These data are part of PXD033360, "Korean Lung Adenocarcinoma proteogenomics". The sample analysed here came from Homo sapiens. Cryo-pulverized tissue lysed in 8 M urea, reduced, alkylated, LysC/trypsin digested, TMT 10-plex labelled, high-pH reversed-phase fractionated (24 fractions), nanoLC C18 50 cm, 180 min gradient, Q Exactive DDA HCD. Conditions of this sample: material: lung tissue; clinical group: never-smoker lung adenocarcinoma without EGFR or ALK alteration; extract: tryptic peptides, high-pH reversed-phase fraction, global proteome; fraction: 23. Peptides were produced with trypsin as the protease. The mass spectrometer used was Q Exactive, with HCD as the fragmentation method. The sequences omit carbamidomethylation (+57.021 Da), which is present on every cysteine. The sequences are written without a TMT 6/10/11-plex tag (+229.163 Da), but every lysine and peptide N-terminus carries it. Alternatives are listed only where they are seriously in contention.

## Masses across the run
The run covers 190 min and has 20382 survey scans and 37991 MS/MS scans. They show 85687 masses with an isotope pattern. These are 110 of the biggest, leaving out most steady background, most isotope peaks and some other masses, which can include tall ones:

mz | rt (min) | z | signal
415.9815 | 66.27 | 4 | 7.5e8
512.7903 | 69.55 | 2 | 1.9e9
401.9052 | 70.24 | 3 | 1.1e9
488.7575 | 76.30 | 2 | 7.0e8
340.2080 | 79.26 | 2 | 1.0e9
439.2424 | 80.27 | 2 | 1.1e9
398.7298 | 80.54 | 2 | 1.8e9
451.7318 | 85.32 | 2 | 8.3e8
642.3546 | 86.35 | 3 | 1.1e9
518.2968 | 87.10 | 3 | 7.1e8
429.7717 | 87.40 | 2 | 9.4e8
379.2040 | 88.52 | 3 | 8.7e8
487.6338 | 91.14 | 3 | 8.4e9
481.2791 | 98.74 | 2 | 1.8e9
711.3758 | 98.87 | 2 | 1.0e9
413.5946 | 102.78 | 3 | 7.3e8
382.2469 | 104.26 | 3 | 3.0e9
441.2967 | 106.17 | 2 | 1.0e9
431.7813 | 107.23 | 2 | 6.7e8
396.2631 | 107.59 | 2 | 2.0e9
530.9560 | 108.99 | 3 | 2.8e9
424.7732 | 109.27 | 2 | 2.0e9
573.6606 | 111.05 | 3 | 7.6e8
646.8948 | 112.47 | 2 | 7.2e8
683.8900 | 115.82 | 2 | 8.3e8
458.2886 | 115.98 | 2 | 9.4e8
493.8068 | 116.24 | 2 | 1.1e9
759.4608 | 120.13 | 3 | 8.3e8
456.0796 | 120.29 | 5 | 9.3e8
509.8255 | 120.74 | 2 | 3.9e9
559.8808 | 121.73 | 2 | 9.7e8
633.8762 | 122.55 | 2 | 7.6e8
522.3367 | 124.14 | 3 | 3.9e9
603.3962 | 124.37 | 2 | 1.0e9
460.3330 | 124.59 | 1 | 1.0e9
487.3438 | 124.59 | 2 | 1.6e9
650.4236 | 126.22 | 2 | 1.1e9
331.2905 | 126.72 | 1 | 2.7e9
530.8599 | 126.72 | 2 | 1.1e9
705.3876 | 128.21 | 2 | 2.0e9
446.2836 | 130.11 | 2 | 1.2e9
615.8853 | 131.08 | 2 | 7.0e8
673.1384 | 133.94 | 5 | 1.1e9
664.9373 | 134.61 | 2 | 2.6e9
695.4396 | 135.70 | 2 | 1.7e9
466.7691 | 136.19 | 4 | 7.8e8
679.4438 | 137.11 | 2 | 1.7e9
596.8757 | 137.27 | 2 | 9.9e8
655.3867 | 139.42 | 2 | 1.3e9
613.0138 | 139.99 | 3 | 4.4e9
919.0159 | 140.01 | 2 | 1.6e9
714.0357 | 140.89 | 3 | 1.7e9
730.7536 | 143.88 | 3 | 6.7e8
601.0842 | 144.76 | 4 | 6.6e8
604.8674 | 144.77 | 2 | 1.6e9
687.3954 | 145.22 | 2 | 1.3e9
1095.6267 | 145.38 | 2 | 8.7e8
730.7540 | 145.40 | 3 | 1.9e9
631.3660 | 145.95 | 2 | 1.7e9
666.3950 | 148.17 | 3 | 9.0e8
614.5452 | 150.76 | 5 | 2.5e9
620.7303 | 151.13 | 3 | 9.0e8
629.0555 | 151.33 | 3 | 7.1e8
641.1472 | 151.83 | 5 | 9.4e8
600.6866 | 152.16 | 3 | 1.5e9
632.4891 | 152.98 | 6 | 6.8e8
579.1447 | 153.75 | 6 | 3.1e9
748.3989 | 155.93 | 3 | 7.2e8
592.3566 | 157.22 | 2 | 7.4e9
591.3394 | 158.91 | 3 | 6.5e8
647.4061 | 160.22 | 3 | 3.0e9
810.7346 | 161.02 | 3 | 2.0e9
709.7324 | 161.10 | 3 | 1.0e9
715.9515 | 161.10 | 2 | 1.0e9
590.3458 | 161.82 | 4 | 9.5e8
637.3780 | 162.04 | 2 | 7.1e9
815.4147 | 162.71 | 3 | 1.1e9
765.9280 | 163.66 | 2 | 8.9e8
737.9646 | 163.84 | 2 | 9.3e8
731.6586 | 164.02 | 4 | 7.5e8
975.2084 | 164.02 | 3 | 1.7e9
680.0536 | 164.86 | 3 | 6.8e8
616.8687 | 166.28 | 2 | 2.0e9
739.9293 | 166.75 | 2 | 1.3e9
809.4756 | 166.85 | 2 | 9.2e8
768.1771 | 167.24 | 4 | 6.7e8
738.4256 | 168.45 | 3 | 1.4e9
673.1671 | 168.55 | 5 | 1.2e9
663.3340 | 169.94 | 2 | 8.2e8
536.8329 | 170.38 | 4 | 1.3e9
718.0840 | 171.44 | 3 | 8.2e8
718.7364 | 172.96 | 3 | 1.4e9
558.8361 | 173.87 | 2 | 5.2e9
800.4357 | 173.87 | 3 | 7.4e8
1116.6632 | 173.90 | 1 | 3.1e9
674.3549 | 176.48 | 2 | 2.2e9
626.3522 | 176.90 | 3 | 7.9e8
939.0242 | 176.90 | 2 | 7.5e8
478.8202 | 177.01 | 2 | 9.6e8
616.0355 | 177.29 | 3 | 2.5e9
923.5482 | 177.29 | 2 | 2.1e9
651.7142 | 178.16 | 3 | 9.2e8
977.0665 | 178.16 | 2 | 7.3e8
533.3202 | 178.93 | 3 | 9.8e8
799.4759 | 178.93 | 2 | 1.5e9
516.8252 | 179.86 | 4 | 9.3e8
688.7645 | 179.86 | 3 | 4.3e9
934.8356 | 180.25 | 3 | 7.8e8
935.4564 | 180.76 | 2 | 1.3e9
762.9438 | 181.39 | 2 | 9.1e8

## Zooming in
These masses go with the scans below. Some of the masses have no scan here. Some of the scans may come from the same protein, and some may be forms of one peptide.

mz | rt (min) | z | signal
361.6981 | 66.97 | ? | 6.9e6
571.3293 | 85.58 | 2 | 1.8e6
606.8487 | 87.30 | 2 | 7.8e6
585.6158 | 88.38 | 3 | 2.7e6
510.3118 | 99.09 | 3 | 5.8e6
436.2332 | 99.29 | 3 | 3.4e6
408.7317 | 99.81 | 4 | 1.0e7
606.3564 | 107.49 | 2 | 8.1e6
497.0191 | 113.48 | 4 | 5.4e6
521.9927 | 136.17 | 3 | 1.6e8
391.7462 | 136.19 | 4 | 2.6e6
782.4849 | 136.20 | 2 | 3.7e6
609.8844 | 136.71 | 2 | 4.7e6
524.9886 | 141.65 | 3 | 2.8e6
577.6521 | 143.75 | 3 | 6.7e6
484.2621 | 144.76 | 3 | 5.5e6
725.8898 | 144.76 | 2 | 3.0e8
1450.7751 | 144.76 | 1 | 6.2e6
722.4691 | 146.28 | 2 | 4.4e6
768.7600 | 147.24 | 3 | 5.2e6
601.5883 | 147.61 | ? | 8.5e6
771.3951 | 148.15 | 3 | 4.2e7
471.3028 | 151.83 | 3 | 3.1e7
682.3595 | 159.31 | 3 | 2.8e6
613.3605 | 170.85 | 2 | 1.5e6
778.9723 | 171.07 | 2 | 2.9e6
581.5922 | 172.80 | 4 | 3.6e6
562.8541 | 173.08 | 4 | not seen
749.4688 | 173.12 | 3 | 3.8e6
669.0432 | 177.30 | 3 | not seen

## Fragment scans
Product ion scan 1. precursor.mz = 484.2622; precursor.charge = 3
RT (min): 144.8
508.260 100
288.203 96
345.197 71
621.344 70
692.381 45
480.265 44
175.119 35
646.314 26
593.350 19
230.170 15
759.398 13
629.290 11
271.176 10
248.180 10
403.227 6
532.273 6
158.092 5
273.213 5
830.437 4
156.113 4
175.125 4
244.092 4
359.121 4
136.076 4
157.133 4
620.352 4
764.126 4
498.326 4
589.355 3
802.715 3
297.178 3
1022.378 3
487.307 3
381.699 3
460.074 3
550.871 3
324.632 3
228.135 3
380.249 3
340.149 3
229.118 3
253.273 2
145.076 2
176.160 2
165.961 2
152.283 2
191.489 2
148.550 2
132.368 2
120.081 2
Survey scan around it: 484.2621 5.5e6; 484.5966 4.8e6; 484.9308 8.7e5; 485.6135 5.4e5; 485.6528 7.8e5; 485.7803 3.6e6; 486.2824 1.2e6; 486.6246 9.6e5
Peak assignments:
y1 175.119
y2 288.203
y3 403.227
y4 532.273
y5 646.314
y6 759.398
y7 830.437
b1 345.197
b2 508.260
b3 621.344
b4 692.381
y1-17 158.092
y2-17 271.176
y5-17 629.290
a2 480.265
a3 593.350
int. LN 228.135
int. DL 229.118
int. NE 244.092
int. NED 359.121
imm Y 136.076
intact tag 230.170
Rank 1: DYIALNEDLR
Conf.: 0.90
Close rivals: DYLALNEDLR (0.05)
The I/L forms fit the peaks equally well.

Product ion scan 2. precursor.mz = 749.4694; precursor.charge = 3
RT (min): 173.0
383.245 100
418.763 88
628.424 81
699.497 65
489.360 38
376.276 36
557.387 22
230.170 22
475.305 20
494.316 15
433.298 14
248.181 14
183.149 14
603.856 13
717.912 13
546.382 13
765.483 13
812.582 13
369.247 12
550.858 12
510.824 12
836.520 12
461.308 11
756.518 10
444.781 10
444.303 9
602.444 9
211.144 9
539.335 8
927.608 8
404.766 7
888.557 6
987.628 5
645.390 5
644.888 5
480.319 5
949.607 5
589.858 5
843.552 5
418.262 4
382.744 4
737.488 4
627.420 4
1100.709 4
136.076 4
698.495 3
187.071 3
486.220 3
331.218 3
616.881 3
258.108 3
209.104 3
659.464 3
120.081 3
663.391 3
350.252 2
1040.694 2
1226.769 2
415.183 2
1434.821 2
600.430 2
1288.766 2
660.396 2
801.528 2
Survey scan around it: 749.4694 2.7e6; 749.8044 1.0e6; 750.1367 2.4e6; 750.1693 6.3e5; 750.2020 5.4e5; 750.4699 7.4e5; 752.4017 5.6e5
Peak assignments:
y1 376.276
y2 489.360
y3 602.444
y4 699.497
y4^2 350.252
y5 812.582
y6 927.608
y7 1040.694
b1 331.218
b2 444.303
b3 557.387
b4 628.424
b5 765.483
b5^2 383.245
b6 836.520
b6^2 418.763
b7 949.607
b7^2 475.305
b8^2 510.824
b9^2 539.335
b10^2 603.856
b11^2 660.396
b12 1434.821
b12^2 717.912
a4 600.430
a5 737.488
int. LP-28 183.149
int. GE 187.071
int. AH 209.104
int. LP 211.144
int. AGE 258.108
int. GELD 415.183
intact tag 230.170
Rank 1: TLLAHAIAGELDLPILK
Conf.: 0.99

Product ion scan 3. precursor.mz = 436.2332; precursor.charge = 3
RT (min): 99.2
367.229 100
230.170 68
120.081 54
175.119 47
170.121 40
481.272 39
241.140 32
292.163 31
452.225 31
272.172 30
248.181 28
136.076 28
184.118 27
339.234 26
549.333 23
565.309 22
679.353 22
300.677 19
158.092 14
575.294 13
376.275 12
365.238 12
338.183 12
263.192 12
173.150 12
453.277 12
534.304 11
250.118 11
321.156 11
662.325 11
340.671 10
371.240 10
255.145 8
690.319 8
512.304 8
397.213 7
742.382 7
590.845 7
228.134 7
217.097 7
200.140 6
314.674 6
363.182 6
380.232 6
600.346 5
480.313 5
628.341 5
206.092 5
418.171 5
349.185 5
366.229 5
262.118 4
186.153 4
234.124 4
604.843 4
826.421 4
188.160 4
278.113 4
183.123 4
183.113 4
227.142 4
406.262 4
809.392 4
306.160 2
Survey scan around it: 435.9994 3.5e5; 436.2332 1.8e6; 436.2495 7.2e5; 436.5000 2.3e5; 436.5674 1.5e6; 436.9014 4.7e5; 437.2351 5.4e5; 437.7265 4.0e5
Peak assignments:
y1 175.119
y2 338.183
y3 452.225
y4 565.309
y5 679.353
y6 826.421
b1 367.229
b1^2 184.118
b2 481.272
b2^2 241.140
b3 628.341
b3^2 314.674
b4 742.382
y1-17 158.092
y2-17 321.156
y5-17 662.325
y6-17 809.392
b3-17^2 306.160
b4-17^2 363.182
a1 339.234
a2 453.277
a3 600.346
int. NI-28 200.140
int. NI 228.134
int. NF-28 234.124
int. NY-28 250.118
int. NF 262.118
int. NY 278.113
imm F 120.081
imm Y 136.076
intact tag 230.170
Rank 1: HNFNINYR
Conf.: 0.99

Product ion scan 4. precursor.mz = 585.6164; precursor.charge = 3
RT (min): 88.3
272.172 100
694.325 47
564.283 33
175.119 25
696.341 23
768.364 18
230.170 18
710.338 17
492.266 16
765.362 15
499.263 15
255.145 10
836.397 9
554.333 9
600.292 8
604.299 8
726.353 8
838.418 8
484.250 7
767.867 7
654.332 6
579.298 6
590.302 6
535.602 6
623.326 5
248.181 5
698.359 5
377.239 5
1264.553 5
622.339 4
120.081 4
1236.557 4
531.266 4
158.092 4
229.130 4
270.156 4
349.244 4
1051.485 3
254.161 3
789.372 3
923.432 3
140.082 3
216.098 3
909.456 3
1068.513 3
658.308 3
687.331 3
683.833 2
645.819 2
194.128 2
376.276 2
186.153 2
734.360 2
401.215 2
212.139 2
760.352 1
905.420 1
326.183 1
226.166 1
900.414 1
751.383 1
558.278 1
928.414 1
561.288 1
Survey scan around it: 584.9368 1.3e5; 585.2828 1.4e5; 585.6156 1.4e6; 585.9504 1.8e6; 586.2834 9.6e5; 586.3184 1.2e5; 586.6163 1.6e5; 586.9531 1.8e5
Peak assignments:
y1 175.119
y2 272.172
y3 401.215
y9^2 531.266
b1 377.239
b2 492.266
b3 579.298
b4 694.325
b5 765.362
b6 836.397
b7 923.432
b8 1051.485
b9^2 604.299
y1-17 158.092
y2-18 254.161
y2-17 255.145
y4-64 484.250
y5-17 687.331
y9-64^2 499.263
b3-18 561.288
b7-18 905.420
a1 349.244
parent-64^3 564.283
int. SQ 216.098
imm F 120.081
intact tag 230.170
Rank 1: FDSDAASQRM(ox)EPR
Conf.: 0.99

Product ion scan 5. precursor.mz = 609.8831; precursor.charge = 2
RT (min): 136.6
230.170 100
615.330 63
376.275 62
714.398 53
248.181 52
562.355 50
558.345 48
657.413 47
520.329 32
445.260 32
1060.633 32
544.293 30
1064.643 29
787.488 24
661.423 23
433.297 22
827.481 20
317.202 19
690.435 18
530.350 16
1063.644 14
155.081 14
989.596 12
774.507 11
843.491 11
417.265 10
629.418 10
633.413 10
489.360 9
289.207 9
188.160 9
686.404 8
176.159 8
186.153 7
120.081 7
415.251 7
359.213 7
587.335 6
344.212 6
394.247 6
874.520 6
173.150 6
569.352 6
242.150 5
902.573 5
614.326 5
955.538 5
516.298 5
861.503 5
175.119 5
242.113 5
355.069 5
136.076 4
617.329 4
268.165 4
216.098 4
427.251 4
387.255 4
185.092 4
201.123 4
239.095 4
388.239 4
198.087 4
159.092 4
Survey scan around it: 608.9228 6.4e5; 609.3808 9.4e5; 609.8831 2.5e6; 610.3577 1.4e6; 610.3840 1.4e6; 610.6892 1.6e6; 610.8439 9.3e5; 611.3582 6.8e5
Peak assignments:
y1 376.275
y2 489.360
y4 774.507
b1 317.202
b2 388.239
b3 445.260
b6 843.491
b3-18 427.251
a1 289.207
a3 417.265
intact tag 230.170
Rank 1: SAGERLK
Conf.: 0.60
Apparently also in the isolation window: NAEAVLQSPGLSGK, 3+, precursor 610.36. Ions: b2 415.251, y2 433.297, y3 520.329, b3 544.293, b4 615.330, y4 633.413, y5 690.435, b5 714.398, y6 787.488, b6 827.481, y7 874.520, b7 955.538

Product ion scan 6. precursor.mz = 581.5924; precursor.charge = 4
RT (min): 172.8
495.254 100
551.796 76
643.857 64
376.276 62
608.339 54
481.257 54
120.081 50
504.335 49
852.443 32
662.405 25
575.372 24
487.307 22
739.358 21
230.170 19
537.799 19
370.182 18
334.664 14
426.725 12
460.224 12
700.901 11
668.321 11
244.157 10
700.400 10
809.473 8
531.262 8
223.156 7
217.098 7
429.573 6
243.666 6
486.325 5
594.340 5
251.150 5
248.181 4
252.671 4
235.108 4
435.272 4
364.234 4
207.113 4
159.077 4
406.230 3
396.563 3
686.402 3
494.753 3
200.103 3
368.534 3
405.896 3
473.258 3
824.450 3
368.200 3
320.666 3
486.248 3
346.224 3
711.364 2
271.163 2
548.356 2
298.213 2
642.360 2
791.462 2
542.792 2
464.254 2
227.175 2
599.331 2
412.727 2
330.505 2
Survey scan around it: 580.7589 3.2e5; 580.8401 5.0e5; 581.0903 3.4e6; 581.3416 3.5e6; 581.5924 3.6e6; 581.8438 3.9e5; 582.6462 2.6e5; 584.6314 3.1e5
Peak assignments:
y1 376.276
y2 504.335
y2^2 252.671
y3 575.372
y4 662.405
y5 809.473
b2 460.224
b3 531.262
b4 668.321
b4^2 334.664
b5 739.358
b5^2 370.182
b6 852.443
b6^2 426.725
b7^2 495.254
b7^3 330.505
b8^2 551.796
b8^3 368.200
b9^2 608.339
b9^3 405.896
b10^2 643.857
b10^3 429.573
b11^2 700.400
y2-18 486.325
y2-17 487.307
y2-17^2 244.157
y5-18 791.462
b7-18^2 486.248
b8-18^2 542.792
b9-18^2 599.331
a5 711.364
a6 824.450
int. SA 159.077
int. AQ 200.103
int. FS-28 207.113
int. FS-18 217.098
int. LH-28 223.156
int. LL 227.175
int. FS 235.108
int. LH 251.150
int. LLA 298.213
int. LHL 364.234
int. ALHL 435.272
imm F 120.081
intact tag 230.170
b8^3+i 368.534
b9^3+i 406.230
b11^2+i 700.901
Rank 1: DDAHALHLLALLFSAQK isolated at M+2
Conf.: 0.99

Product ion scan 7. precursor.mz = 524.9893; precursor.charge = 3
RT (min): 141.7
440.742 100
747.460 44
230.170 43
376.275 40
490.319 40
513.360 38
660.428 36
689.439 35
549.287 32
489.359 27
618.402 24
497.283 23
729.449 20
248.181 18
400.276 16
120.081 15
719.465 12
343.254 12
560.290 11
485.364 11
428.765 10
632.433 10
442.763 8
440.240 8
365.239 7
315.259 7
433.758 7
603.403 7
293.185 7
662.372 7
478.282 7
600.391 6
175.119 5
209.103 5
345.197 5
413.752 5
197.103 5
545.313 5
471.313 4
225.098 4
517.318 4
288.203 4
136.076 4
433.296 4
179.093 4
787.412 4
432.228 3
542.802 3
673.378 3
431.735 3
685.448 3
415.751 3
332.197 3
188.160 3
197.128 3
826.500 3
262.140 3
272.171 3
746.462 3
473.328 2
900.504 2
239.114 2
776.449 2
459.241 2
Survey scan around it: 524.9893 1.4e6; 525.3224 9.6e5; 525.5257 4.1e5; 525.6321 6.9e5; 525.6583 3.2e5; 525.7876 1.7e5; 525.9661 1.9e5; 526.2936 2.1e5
Peak assignments:
y1 376.275
y2 489.359
y3 618.402
y4 689.439
y5 826.500
y5^2 413.752
b1 343.254
b2 400.276
b3 513.360
b4 660.428
b5 747.460
b6^2 442.763
b7^2 478.282
b8^2 542.802
y3-18 600.391
b5-18 729.449
b6-18^2 433.758
a1 315.259
a3 485.364
a4 632.433
a5 719.465
int. SH-28 197.103
int. HA 209.103
int. SH 225.098
imm F 120.081
intact tag 230.170
Rank 1: IGLFSHAEIK
Conf.: 0.99

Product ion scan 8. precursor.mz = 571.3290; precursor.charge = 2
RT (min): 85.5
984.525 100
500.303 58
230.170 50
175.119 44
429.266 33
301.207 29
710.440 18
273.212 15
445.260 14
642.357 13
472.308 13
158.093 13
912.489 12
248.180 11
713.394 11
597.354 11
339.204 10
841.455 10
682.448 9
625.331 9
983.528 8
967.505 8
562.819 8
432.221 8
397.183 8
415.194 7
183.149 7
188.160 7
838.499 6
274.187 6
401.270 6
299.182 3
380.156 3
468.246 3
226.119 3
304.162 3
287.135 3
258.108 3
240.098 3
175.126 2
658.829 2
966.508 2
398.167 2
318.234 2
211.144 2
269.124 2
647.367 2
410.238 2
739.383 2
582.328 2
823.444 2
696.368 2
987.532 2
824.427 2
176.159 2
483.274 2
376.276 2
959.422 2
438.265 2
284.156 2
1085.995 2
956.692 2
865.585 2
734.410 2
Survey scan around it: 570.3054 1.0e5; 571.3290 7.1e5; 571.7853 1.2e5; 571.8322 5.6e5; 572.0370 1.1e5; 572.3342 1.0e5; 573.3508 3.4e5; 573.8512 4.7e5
Peak assignments:
y1 175.119
y2 304.162
y3 432.221
y5 642.357
y6 713.394
y7 841.455
b1 301.207
b2 429.266
b3 500.303
b4 597.354
b5 710.440
b6 838.499
y1-17 158.093
y2-17 287.135
y3-17 415.194
y5-17 625.331
y6-17 696.368
y7-18 823.444
y7-17 824.427
b3-17 483.274
a1 273.212
a2 401.270
a3 472.308
a5 682.448
parent-17^2 562.819
int. PI-28 183.149
int. PI 211.144
int. QE-18 240.098
int. QE 258.108
int. PIQ 339.204
int. QAPI 410.238
int. PIQE 468.246
intact tag 230.170
Rank 1: AQAPIQER
Conf.: 0.99

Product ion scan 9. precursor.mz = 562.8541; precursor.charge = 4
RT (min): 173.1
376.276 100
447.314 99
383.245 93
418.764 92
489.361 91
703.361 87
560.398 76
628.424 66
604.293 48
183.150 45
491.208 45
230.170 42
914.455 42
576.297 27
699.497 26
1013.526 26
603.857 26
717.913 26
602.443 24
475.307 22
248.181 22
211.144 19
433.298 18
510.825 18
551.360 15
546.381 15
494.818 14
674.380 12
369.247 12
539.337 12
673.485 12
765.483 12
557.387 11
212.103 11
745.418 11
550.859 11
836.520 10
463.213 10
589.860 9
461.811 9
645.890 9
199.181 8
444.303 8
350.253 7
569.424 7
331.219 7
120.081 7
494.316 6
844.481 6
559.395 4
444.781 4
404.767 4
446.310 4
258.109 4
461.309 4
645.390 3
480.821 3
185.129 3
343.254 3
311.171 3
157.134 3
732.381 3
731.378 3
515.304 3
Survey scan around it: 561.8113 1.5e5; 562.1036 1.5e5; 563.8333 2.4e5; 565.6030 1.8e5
Peak assignments:
y1 376.276
y2 489.361
y3 602.443
y4 699.497
y4^2 350.253
b1 331.219
b2 444.303
b3 557.387
b4 628.424
b5 765.483
b5^2 383.245
b6 836.520
b6^2 418.764
b7^2 475.307
b8^2 510.825
b9^2 539.337
b10^2 603.857
b12^2 717.913
int. LA-28 157.134
int. LP-28 183.150
int. LA 185.129
int. LP 211.144
int. AGE 258.109
intact tag 230.170
Rank 1: TLLAHAIAGELDLPILK isolated at M+2
Conf.: 0.99

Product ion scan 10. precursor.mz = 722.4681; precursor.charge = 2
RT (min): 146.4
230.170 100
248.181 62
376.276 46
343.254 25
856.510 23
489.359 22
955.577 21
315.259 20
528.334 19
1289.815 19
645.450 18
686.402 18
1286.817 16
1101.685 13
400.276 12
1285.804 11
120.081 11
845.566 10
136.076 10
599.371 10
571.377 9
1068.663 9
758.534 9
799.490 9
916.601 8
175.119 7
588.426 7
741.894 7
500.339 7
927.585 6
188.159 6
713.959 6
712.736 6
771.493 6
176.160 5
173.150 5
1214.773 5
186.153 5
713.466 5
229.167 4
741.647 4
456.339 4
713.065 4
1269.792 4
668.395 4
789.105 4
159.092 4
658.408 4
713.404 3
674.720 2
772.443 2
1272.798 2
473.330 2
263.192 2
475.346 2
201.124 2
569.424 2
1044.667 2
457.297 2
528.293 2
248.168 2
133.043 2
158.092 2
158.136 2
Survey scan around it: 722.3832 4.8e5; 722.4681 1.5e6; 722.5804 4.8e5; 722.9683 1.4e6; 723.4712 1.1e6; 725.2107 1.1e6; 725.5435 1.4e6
Peak assignments:
y1 376.276
y2 489.359
y3 588.426
y4 645.450
y5 758.534
y6 845.566
y7 916.601
y8 1044.667
y9 1101.685
b1 343.254
b2 400.276
b3 528.334
b4 599.371
b5 686.402
b6 799.490
b7 856.510
b8 955.577
b9 1068.663
b5-18 668.395
a1 315.259
a3 500.339
a4 571.377
a5 658.408
a6 771.493
a8 927.585
parent-18^2 713.466
parent-17^2 713.959
int. SL 201.124
intact tag 230.170
Rank 1: LGQASLGVIK
Conf.: 0.99

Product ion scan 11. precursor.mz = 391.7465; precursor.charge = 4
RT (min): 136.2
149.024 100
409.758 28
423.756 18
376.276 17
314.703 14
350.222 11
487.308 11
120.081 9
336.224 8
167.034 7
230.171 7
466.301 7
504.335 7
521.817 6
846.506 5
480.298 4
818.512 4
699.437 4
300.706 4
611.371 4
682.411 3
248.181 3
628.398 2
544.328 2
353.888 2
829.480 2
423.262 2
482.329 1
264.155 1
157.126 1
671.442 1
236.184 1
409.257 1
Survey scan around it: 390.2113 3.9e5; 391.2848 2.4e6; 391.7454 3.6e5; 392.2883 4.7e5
Peak assignments:
y1 376.276
y2 504.335
b3 628.398
b3^2 314.703
b4 699.437
b4^2 350.222
b5 846.506
b5^2 423.756
b6^2 480.298
y2-17 487.308
b2-17 482.329
b3-17 611.371
b4-17 682.411
b5-17 829.480
b7-18^2 521.817
a4 671.442
a5 818.512
imm F 120.081
intact tag 230.171
Rank 1: RLEAFLTQK
Conf.: 0.99

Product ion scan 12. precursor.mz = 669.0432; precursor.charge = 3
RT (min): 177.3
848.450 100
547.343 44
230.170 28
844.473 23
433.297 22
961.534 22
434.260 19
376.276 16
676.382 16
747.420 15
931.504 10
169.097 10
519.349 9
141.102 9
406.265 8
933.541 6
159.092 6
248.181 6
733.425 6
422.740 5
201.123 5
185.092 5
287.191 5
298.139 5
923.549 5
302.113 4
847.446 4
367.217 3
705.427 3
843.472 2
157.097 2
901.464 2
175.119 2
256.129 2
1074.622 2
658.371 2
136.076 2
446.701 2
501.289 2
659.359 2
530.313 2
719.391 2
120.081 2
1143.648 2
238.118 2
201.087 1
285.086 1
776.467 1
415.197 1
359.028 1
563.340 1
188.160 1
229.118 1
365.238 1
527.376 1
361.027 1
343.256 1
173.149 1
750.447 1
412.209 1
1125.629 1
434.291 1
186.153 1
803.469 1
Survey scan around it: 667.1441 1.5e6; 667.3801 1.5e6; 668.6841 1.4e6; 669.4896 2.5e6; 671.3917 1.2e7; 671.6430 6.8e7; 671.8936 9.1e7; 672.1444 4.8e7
Peak assignments:
y1 376.276
y2 433.297
y4 676.382
y5 747.420
y6 844.473
y6^2 422.740
y7 931.504
b1 287.191
b2 434.260
b3 547.343
b4 733.425
b5 848.450
b6 961.534
b7 1074.622
y3-17 530.313
y4-18 658.371
y4-17 659.359
b8-18 1143.648
a2 406.265
a3 519.349
a4 705.427
a6 933.541
int. PA-28 141.102
int. SP-28 157.097
int. PA 169.097
int. SP 185.092
int. AE 201.087
int. IS 201.123
int. DL 229.118
int. SPA-18 238.118
int. SPA 256.129
int. PAE 298.139
int. WD 302.113
int. IWD 415.197
imm F 120.081
imm W 159.092
intact tag 230.170
Rank 1: GFIWDLISPAENGK
Conf.: 0.99

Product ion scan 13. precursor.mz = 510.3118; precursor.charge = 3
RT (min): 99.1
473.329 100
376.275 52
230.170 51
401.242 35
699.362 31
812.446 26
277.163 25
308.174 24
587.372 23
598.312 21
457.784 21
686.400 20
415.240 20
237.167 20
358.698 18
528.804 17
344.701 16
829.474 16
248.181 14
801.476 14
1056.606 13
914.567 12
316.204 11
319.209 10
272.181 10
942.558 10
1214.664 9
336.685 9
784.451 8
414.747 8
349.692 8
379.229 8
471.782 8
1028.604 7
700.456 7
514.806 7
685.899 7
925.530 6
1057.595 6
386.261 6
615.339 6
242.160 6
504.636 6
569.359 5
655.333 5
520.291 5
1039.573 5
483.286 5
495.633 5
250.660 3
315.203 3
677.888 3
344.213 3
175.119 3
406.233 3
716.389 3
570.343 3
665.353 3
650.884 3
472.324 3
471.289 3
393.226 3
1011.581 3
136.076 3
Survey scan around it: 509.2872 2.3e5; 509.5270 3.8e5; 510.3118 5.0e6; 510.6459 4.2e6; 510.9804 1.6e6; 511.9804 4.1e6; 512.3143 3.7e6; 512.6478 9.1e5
Peak assignments:
y1 376.275
y2 473.329
y2^2 237.167
y3 587.372
y4 700.456
b1 344.213
b2^2 250.660
b3 615.339
b3^2 308.174
b4 716.389
b4^2 358.698
b5 829.474
b5^2 415.240
b6 942.558
b6^2 471.782
b7 1056.606
b7^2 528.804
y3-18 569.359
y3-17 570.343
b2-17 483.286
b3-17 598.312
b4-17 699.362
b4-18^2 349.692
b5-17 812.446
b5-18^2 406.233
b6-17 925.530
b7-17 1039.573
b7-17^2 520.291
a2 472.324
a5 801.476
a6 914.567
a7 1028.604
parent-17^3 504.636
intact tag 230.170
Rank 1: NRDTLINPK
Conf.: 0.99

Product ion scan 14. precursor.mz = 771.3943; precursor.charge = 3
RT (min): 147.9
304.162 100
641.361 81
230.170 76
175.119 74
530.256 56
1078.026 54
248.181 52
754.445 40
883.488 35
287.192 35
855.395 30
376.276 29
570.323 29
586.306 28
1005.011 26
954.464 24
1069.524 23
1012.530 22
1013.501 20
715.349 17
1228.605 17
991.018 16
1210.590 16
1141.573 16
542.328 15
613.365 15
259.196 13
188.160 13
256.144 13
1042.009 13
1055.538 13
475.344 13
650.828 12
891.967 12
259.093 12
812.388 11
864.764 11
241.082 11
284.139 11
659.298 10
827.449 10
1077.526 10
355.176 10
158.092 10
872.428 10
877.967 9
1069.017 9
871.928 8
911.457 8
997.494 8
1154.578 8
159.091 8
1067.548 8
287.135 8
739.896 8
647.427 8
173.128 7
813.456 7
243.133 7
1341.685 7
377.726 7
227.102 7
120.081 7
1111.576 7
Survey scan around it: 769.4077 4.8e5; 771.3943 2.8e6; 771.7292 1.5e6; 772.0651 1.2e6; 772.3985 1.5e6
Peak assignments:
y1 175.119
y2 304.162
y4 530.256
y5 659.298
y7 872.428
y10^2 586.306
y11^2 650.828
y12^2 715.349
y15^2 871.928
y17^2 1013.501
b1 287.192
b3 570.323
b4 641.361
b5 754.445
b6 883.488
b7 1012.530
b8 1141.573
b9 1228.605
b10 1341.685
b13^2 827.449
b14^2 891.967
b16^2 1005.011
b17^2 1069.524
y1-17 158.092
y2-17 287.135
y7-17 855.395
y8-17 954.464
y9-17 1067.548
y10-17 1154.578
b9-18 1210.590
a1 259.196
a3 542.328
a4 613.365
int. EP 227.102
int. EE-18 241.082
int. LE 243.133
int. PW-28 256.144
int. EE 259.093
int. PW 284.139
int. PWA 355.176
imm W 159.091
intact tag 230.170
Rank 1: GPWALEEESLVGREPEER
Conf.: 0.99

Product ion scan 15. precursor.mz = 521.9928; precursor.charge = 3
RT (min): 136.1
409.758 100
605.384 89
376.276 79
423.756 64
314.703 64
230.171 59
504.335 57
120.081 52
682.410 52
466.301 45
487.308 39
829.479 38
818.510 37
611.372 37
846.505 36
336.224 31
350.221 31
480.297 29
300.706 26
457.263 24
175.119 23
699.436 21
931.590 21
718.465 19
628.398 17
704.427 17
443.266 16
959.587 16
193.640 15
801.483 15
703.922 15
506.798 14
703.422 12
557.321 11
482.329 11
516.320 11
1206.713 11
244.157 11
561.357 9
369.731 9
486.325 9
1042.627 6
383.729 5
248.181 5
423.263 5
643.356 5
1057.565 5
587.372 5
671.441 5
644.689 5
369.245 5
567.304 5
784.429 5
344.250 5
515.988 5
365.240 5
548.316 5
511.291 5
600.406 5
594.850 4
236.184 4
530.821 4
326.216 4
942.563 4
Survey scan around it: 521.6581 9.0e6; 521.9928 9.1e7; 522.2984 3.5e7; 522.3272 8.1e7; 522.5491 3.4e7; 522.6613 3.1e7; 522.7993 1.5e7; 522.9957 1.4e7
The same neutral mass as scan 11, at another charge and at about the same time. Recurring here: that scan's b3^2, b4, b4^2, b5, b5^2, b6^2, y1 and y2.
Peak assignments:
y1 376.276
y2 504.335
y3 605.384
y4 718.465
b1^2 193.640
b3 628.398
b3^2 314.703
b4 699.436
b4^2 350.221
b5 846.505
b5^2 423.756
b6 959.587
b6^2 480.297
b7^2 530.821
b8^2 594.850
y2-18 486.325
y2-17 487.308
y2-17^2 244.157
y3-18 587.372
b2-17 482.329
b3-17 611.372
b4-17 682.410
b5-17 829.479
b6-17 942.563
b7-18 1042.627
a3 600.406
a4 671.441
a5 818.510
a6 931.590
parent-18^3 515.988
parent-17^3 516.320
imm F 120.081
intact tag 230.171
Rank 1: RLEAFLTQK
Conf.: 0.99

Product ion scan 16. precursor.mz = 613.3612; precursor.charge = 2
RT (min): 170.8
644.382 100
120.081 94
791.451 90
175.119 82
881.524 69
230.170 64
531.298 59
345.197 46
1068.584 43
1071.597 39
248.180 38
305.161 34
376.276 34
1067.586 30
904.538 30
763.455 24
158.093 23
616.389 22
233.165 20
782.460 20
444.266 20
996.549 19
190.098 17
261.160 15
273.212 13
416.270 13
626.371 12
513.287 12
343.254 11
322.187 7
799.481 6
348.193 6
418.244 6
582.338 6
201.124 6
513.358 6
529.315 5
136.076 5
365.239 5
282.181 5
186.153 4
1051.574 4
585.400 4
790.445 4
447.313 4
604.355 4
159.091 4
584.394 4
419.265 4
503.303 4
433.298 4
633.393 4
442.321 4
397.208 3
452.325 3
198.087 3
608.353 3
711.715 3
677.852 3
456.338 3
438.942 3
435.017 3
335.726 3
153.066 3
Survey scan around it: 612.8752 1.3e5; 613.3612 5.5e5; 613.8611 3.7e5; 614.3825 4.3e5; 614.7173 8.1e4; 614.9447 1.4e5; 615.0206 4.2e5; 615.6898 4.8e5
Peak assignments:
y1 175.119
y2 322.187
y4 582.338
y6 782.460
y7 881.524
b1 345.197
b2 444.266
b3 531.298
b4 644.382
b5 791.451
b6 904.538
y1-17 158.093
y2-17 305.161
y3-17 418.244
b3-18 513.287
b4-18 626.371
a2 416.270
a3 503.303
a4 616.389
a5 763.455
parent-18^2 604.355
int. SL 201.124
int. LF-28 233.165
int. LF 261.160
int. SLF 348.193
imm F 120.081
intact tag 230.170
Rank 1: DVSLFLFR
Conf.: 0.99

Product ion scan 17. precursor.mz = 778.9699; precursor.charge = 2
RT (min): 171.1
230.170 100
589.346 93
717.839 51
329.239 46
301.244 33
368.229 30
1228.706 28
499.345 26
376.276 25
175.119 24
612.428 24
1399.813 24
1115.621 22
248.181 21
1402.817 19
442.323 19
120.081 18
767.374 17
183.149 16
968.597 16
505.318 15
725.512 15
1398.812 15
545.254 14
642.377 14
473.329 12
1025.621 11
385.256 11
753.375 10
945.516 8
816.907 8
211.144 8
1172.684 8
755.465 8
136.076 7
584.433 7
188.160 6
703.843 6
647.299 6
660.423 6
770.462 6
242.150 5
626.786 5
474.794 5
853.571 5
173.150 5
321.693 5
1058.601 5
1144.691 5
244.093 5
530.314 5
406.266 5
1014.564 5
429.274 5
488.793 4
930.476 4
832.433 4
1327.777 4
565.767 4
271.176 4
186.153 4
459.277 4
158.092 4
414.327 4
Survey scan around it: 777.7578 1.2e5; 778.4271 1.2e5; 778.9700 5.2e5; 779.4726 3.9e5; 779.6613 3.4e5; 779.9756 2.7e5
Peak assignments:
y1 175.119
y3 385.256
y5 589.346
y7 832.433
y8 945.516
y9 1058.601
y10 1115.621
y11 1228.706
b1 329.239
b2 442.323
b3 499.345
b4 612.428
b5 725.512
b6 853.571
b7 968.597
b8 1025.621
b9 1172.684
y1-17 158.092
y2-17 271.176
y3-17 368.229
a1 301.244
a2 414.327
a4 584.433
a9 1144.691
parent-17^2 770.462
int. PI-28 183.149
int. PI 211.144
int. LQ 242.150
int. QD 244.093
imm F 120.081
intact tag 230.170
Rank 1: VIGILQDGFPIR
Conf.: 0.99

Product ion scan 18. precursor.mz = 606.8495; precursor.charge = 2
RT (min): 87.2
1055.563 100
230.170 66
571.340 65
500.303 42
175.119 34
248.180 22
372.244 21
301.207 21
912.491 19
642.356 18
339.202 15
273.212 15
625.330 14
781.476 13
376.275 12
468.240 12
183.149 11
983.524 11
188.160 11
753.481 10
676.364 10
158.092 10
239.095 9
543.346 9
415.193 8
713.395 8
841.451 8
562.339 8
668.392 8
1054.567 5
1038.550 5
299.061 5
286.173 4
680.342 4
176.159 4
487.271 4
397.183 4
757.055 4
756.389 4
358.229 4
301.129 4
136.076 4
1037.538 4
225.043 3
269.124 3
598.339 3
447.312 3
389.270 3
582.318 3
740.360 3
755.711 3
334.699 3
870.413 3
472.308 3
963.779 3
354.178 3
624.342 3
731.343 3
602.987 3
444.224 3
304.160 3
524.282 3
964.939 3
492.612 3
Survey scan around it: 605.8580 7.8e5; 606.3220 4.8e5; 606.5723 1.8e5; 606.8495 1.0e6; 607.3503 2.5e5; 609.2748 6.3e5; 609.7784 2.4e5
Against scan 8, this peptide measures about 71.04 Da heavier. Recurring here: that scan's b1, y1, y2, y5, y6 and y7. Moved by the same mass: scan 8's b2 to 500.303 (b3 here), b3 to 571.340 (b4 here), b4 to 668.392 (b5 here), b5 to 781.476 (b6 here).
Peak assignments:
y1 175.119
y2 304.160
y5 642.356
y6 713.395
y7 841.451
y8 912.491
b1 301.207
b2 372.244
b3 500.303
b4 571.340
b5 668.392
b6 781.476
y1-17 158.092
y3-17 415.193
y5-18 624.342
y5-17 625.330
a1 273.212
a3 472.308
a4 543.346
a6 753.481
parent-17^2 598.339
int. PIQ 339.202
intact tag 230.170
Rank 1: AAQAPIQER
Conf.: 0.99

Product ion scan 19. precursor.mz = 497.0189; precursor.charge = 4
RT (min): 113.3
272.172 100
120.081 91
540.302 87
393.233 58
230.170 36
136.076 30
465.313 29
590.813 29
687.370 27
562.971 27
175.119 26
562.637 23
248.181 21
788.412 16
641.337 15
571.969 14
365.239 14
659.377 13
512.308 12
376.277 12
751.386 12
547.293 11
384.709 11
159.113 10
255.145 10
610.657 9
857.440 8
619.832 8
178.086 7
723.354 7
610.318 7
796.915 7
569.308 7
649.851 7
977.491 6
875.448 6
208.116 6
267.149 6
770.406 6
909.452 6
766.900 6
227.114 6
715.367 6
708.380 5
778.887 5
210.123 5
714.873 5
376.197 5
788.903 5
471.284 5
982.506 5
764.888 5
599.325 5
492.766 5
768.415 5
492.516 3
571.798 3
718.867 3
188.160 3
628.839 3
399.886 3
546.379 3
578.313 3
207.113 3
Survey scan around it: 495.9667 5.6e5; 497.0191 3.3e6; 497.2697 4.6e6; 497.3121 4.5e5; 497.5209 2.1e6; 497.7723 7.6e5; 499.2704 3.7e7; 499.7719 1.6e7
Peak assignments:
y1 175.119
y2 272.172
y7 768.415
y7^2 384.709
y11^2 599.325
y11^3 399.886
y12^2 649.851
y14^2 796.915
b1 393.233
b2 540.302
b3 687.370
b4 788.412
b5 875.448
b13^3 571.969
y2-17 255.145
y7-17 751.386
y7-17^2 376.197
y10-17^2 547.293
y11-17^2 590.813
y12-17^2 641.337
y13-17^2 714.873
b4-18 770.406
a1 365.239
a2 512.308
a3 659.377
parent-18^4 492.516
parent-17^4 492.766
imm F 120.081
imm Y 136.076
intact tag 230.170
Rank 1: YFFTSVSRPGRGEPR
Conf.: 0.99

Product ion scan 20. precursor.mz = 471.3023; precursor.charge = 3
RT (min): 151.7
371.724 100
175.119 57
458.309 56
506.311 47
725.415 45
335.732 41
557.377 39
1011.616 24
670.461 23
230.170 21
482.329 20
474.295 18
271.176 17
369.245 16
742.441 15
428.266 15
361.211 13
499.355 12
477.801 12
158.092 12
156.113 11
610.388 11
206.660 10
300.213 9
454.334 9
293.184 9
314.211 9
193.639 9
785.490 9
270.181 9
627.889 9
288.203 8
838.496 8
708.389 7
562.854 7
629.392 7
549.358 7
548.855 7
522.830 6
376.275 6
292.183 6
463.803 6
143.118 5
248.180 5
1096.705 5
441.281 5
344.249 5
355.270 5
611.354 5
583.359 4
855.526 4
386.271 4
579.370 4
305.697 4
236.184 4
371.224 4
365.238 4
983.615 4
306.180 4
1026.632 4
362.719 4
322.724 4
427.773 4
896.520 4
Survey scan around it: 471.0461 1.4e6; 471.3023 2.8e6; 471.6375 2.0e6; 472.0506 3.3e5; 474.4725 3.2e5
Peak assignments:
y1 175.119
y2 288.203
y4 458.309
y5 557.377
y6 670.461
y6^2 335.732
y7 785.490
y9 1026.632
b1 386.271
b1^2 193.639
b2 499.355
b3^2 314.211
b4 742.441
b4^2 371.724
b5 855.526
b5^2 428.266
b6^2 477.801
b7 1011.616
b7^2 506.311
b8^2 562.854
y1-17 158.092
y2-17 271.176
y4-17 441.281
y8-17 896.520
b2-17 482.329
b3-17 610.388
b3-17^2 305.697
b4-17 725.415
b4-18^2 362.719
b5-17 838.496
a7 983.615
int. IVG 270.181
intact tag 230.170
Rank 1: RIQDIVGILR
Conf.: 0.99

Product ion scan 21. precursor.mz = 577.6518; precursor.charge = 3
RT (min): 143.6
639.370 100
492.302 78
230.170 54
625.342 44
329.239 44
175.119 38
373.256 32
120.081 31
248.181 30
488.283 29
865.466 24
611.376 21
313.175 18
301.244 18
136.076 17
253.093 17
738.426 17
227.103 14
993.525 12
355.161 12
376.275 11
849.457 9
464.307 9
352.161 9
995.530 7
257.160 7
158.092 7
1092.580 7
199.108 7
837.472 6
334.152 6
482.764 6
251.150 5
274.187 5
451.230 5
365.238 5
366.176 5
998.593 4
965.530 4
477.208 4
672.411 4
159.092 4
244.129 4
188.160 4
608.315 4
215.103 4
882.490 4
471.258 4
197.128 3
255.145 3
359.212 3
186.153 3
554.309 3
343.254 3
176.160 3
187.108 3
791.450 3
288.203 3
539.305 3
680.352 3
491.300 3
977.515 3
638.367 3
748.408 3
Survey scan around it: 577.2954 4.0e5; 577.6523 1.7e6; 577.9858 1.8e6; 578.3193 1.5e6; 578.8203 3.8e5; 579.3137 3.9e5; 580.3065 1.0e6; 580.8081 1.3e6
Peak assignments:
y1 175.119
y2 274.187
y3 373.256
y4 488.283
y5 625.342
y5^2 313.175
y6 738.426
y8 995.530
y9 1092.580
b1 329.239
b2 492.302
b3 639.370
b5 865.466
b6 993.525
y1-17 158.092
y2-17 257.160
y4-17 471.258
y5-17 608.315
y7-17 849.457
y8-18 977.515
a1 301.244
a2 464.307
a3 611.376
a5 837.472
a6 965.530
int. DV-28 187.108
int. PE-28 199.108
int. DV 215.103
int. PE 227.103
int. IH 251.150
int. HD 253.093
int. HDV 352.161
int. PEQ 355.161
int. IHD 366.176
int. HDVV 451.230
imm F 120.081
imm Y 136.076
intact tag 230.170
Rank 1: VYFPEQIHDVVR
Conf.: 0.99

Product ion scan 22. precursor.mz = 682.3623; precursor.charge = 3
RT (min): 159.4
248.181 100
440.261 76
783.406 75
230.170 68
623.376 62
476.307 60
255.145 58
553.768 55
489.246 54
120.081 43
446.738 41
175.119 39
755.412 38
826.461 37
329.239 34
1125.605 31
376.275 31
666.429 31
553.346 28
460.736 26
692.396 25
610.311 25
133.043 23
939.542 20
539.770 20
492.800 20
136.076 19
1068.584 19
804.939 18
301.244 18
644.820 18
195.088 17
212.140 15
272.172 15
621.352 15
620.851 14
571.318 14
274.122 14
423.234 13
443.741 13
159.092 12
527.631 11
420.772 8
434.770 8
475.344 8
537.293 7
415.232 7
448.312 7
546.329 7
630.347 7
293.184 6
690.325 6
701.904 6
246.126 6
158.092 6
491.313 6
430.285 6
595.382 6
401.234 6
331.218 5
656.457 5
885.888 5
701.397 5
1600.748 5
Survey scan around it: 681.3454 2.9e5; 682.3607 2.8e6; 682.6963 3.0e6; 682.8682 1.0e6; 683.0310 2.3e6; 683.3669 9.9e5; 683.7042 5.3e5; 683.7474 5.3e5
Peak assignments:
y1 175.119
y2 272.172
y4 440.261
y5 553.346
y6 666.429
y7 826.461
y8 939.542
y9 1068.584
y10 1125.605
b1 329.239
b2 476.307
b3 623.376
b4 783.406
b5^2 460.736
b6^2 489.246
b7^2 553.768
b8^2 610.311
b9^2 690.325
y1-17 158.092
y2-17 255.145
y4-17 423.234
a1 301.244
a2 448.312
a3 595.382
a4 755.412
int. HG 195.088
int. LC-28 246.126
int. LC 274.122
imm F 120.081
imm C(cam) 133.043
intact tag 230.170
Rank 1: VFFCHGELCIIPAPR
Conf.: 0.99

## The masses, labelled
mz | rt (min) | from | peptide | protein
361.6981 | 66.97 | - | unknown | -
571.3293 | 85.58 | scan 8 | AQAPIQER | LAD1
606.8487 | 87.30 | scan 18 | AAQAPIQER | LAD1
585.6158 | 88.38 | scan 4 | FDSDAASQRM(ox)EPR | HLA-A
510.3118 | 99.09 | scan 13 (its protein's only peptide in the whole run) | NRDTLINPK | TRPM4 (rests on one peptide)
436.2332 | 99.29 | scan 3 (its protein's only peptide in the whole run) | HNFNINYR | PRG2 (rests on one peptide)
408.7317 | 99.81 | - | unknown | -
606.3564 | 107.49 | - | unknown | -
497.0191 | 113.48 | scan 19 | YFFTSVSRPGRGEPR | HLA-A
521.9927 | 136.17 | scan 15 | RLEAFLTQK | MAP2K1 (or a close relative)
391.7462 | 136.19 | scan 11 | RLEAFLTQK | MAP2K1 (or a close relative)
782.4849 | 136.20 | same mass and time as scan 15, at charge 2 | RLEAFLTQK | MAP2K1 (or a close relative)
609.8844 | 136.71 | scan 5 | SAGERLK (uncertain) | CHD8, if the peptide is right
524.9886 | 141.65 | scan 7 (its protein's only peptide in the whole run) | IGLFSHAEIK | UTP6 (rests on one peptide)
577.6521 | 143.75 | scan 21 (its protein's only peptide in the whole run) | VYFPEQIHDVVR | NCEH1 (rests on one peptide)
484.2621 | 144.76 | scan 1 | DYIALNEDLR | HLA-A (or a close relative)
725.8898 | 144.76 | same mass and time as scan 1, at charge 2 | DYIALNEDLR | HLA-A (or a close relative)
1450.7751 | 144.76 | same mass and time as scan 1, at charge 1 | DYIALNEDLR | HLA-A (or a close relative)
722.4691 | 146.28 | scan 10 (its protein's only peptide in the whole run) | LGQASLGVIK | NOC3L (rests on one peptide)
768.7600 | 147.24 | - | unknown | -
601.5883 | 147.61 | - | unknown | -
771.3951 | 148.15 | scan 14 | GPWALEEESLVGREPEER | LAD1
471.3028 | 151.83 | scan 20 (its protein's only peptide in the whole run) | RIQDIVGILR | NOP2 (rests on one peptide)
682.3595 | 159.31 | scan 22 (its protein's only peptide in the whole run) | VFFCHGELCIIPAPR | ECD (rests on one peptide)
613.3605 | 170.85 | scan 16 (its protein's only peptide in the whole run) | DVSLFLFR | RAD17 (rests on one peptide)
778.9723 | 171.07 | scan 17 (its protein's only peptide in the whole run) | VIGILQDGFPIR | TTPAL (rests on one peptide)
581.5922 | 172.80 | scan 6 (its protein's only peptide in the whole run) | DDAHALHLLALLFSAQK isolated at M+2 | TTC7A (rests on one peptide)
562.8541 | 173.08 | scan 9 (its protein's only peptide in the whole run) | TLLAHAIAGELDLPILK isolated at M+2 | NVL (rests on one peptide)
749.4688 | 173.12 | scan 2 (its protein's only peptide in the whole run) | TLLAHAIAGELDLPILK | NVL (rests on one peptide)
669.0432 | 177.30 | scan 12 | GFIWDLISPAENGK | CHD8

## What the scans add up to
- Scans 1, 4 and 19: 3 peptides of HLA class I histocompatibility antigen, A alpha chain (HLA-A, P04439). These scans cover residues 31-45, 60-72 and 146-155 of its 365 residues. 1 of the peptides could also come from a close relative.
- Scans 8, 14 and 18: 3 peptides of Ladinin-1 (LAD1, O00515). These scans cover residues 104-112 and 152-169 of its 517 residues.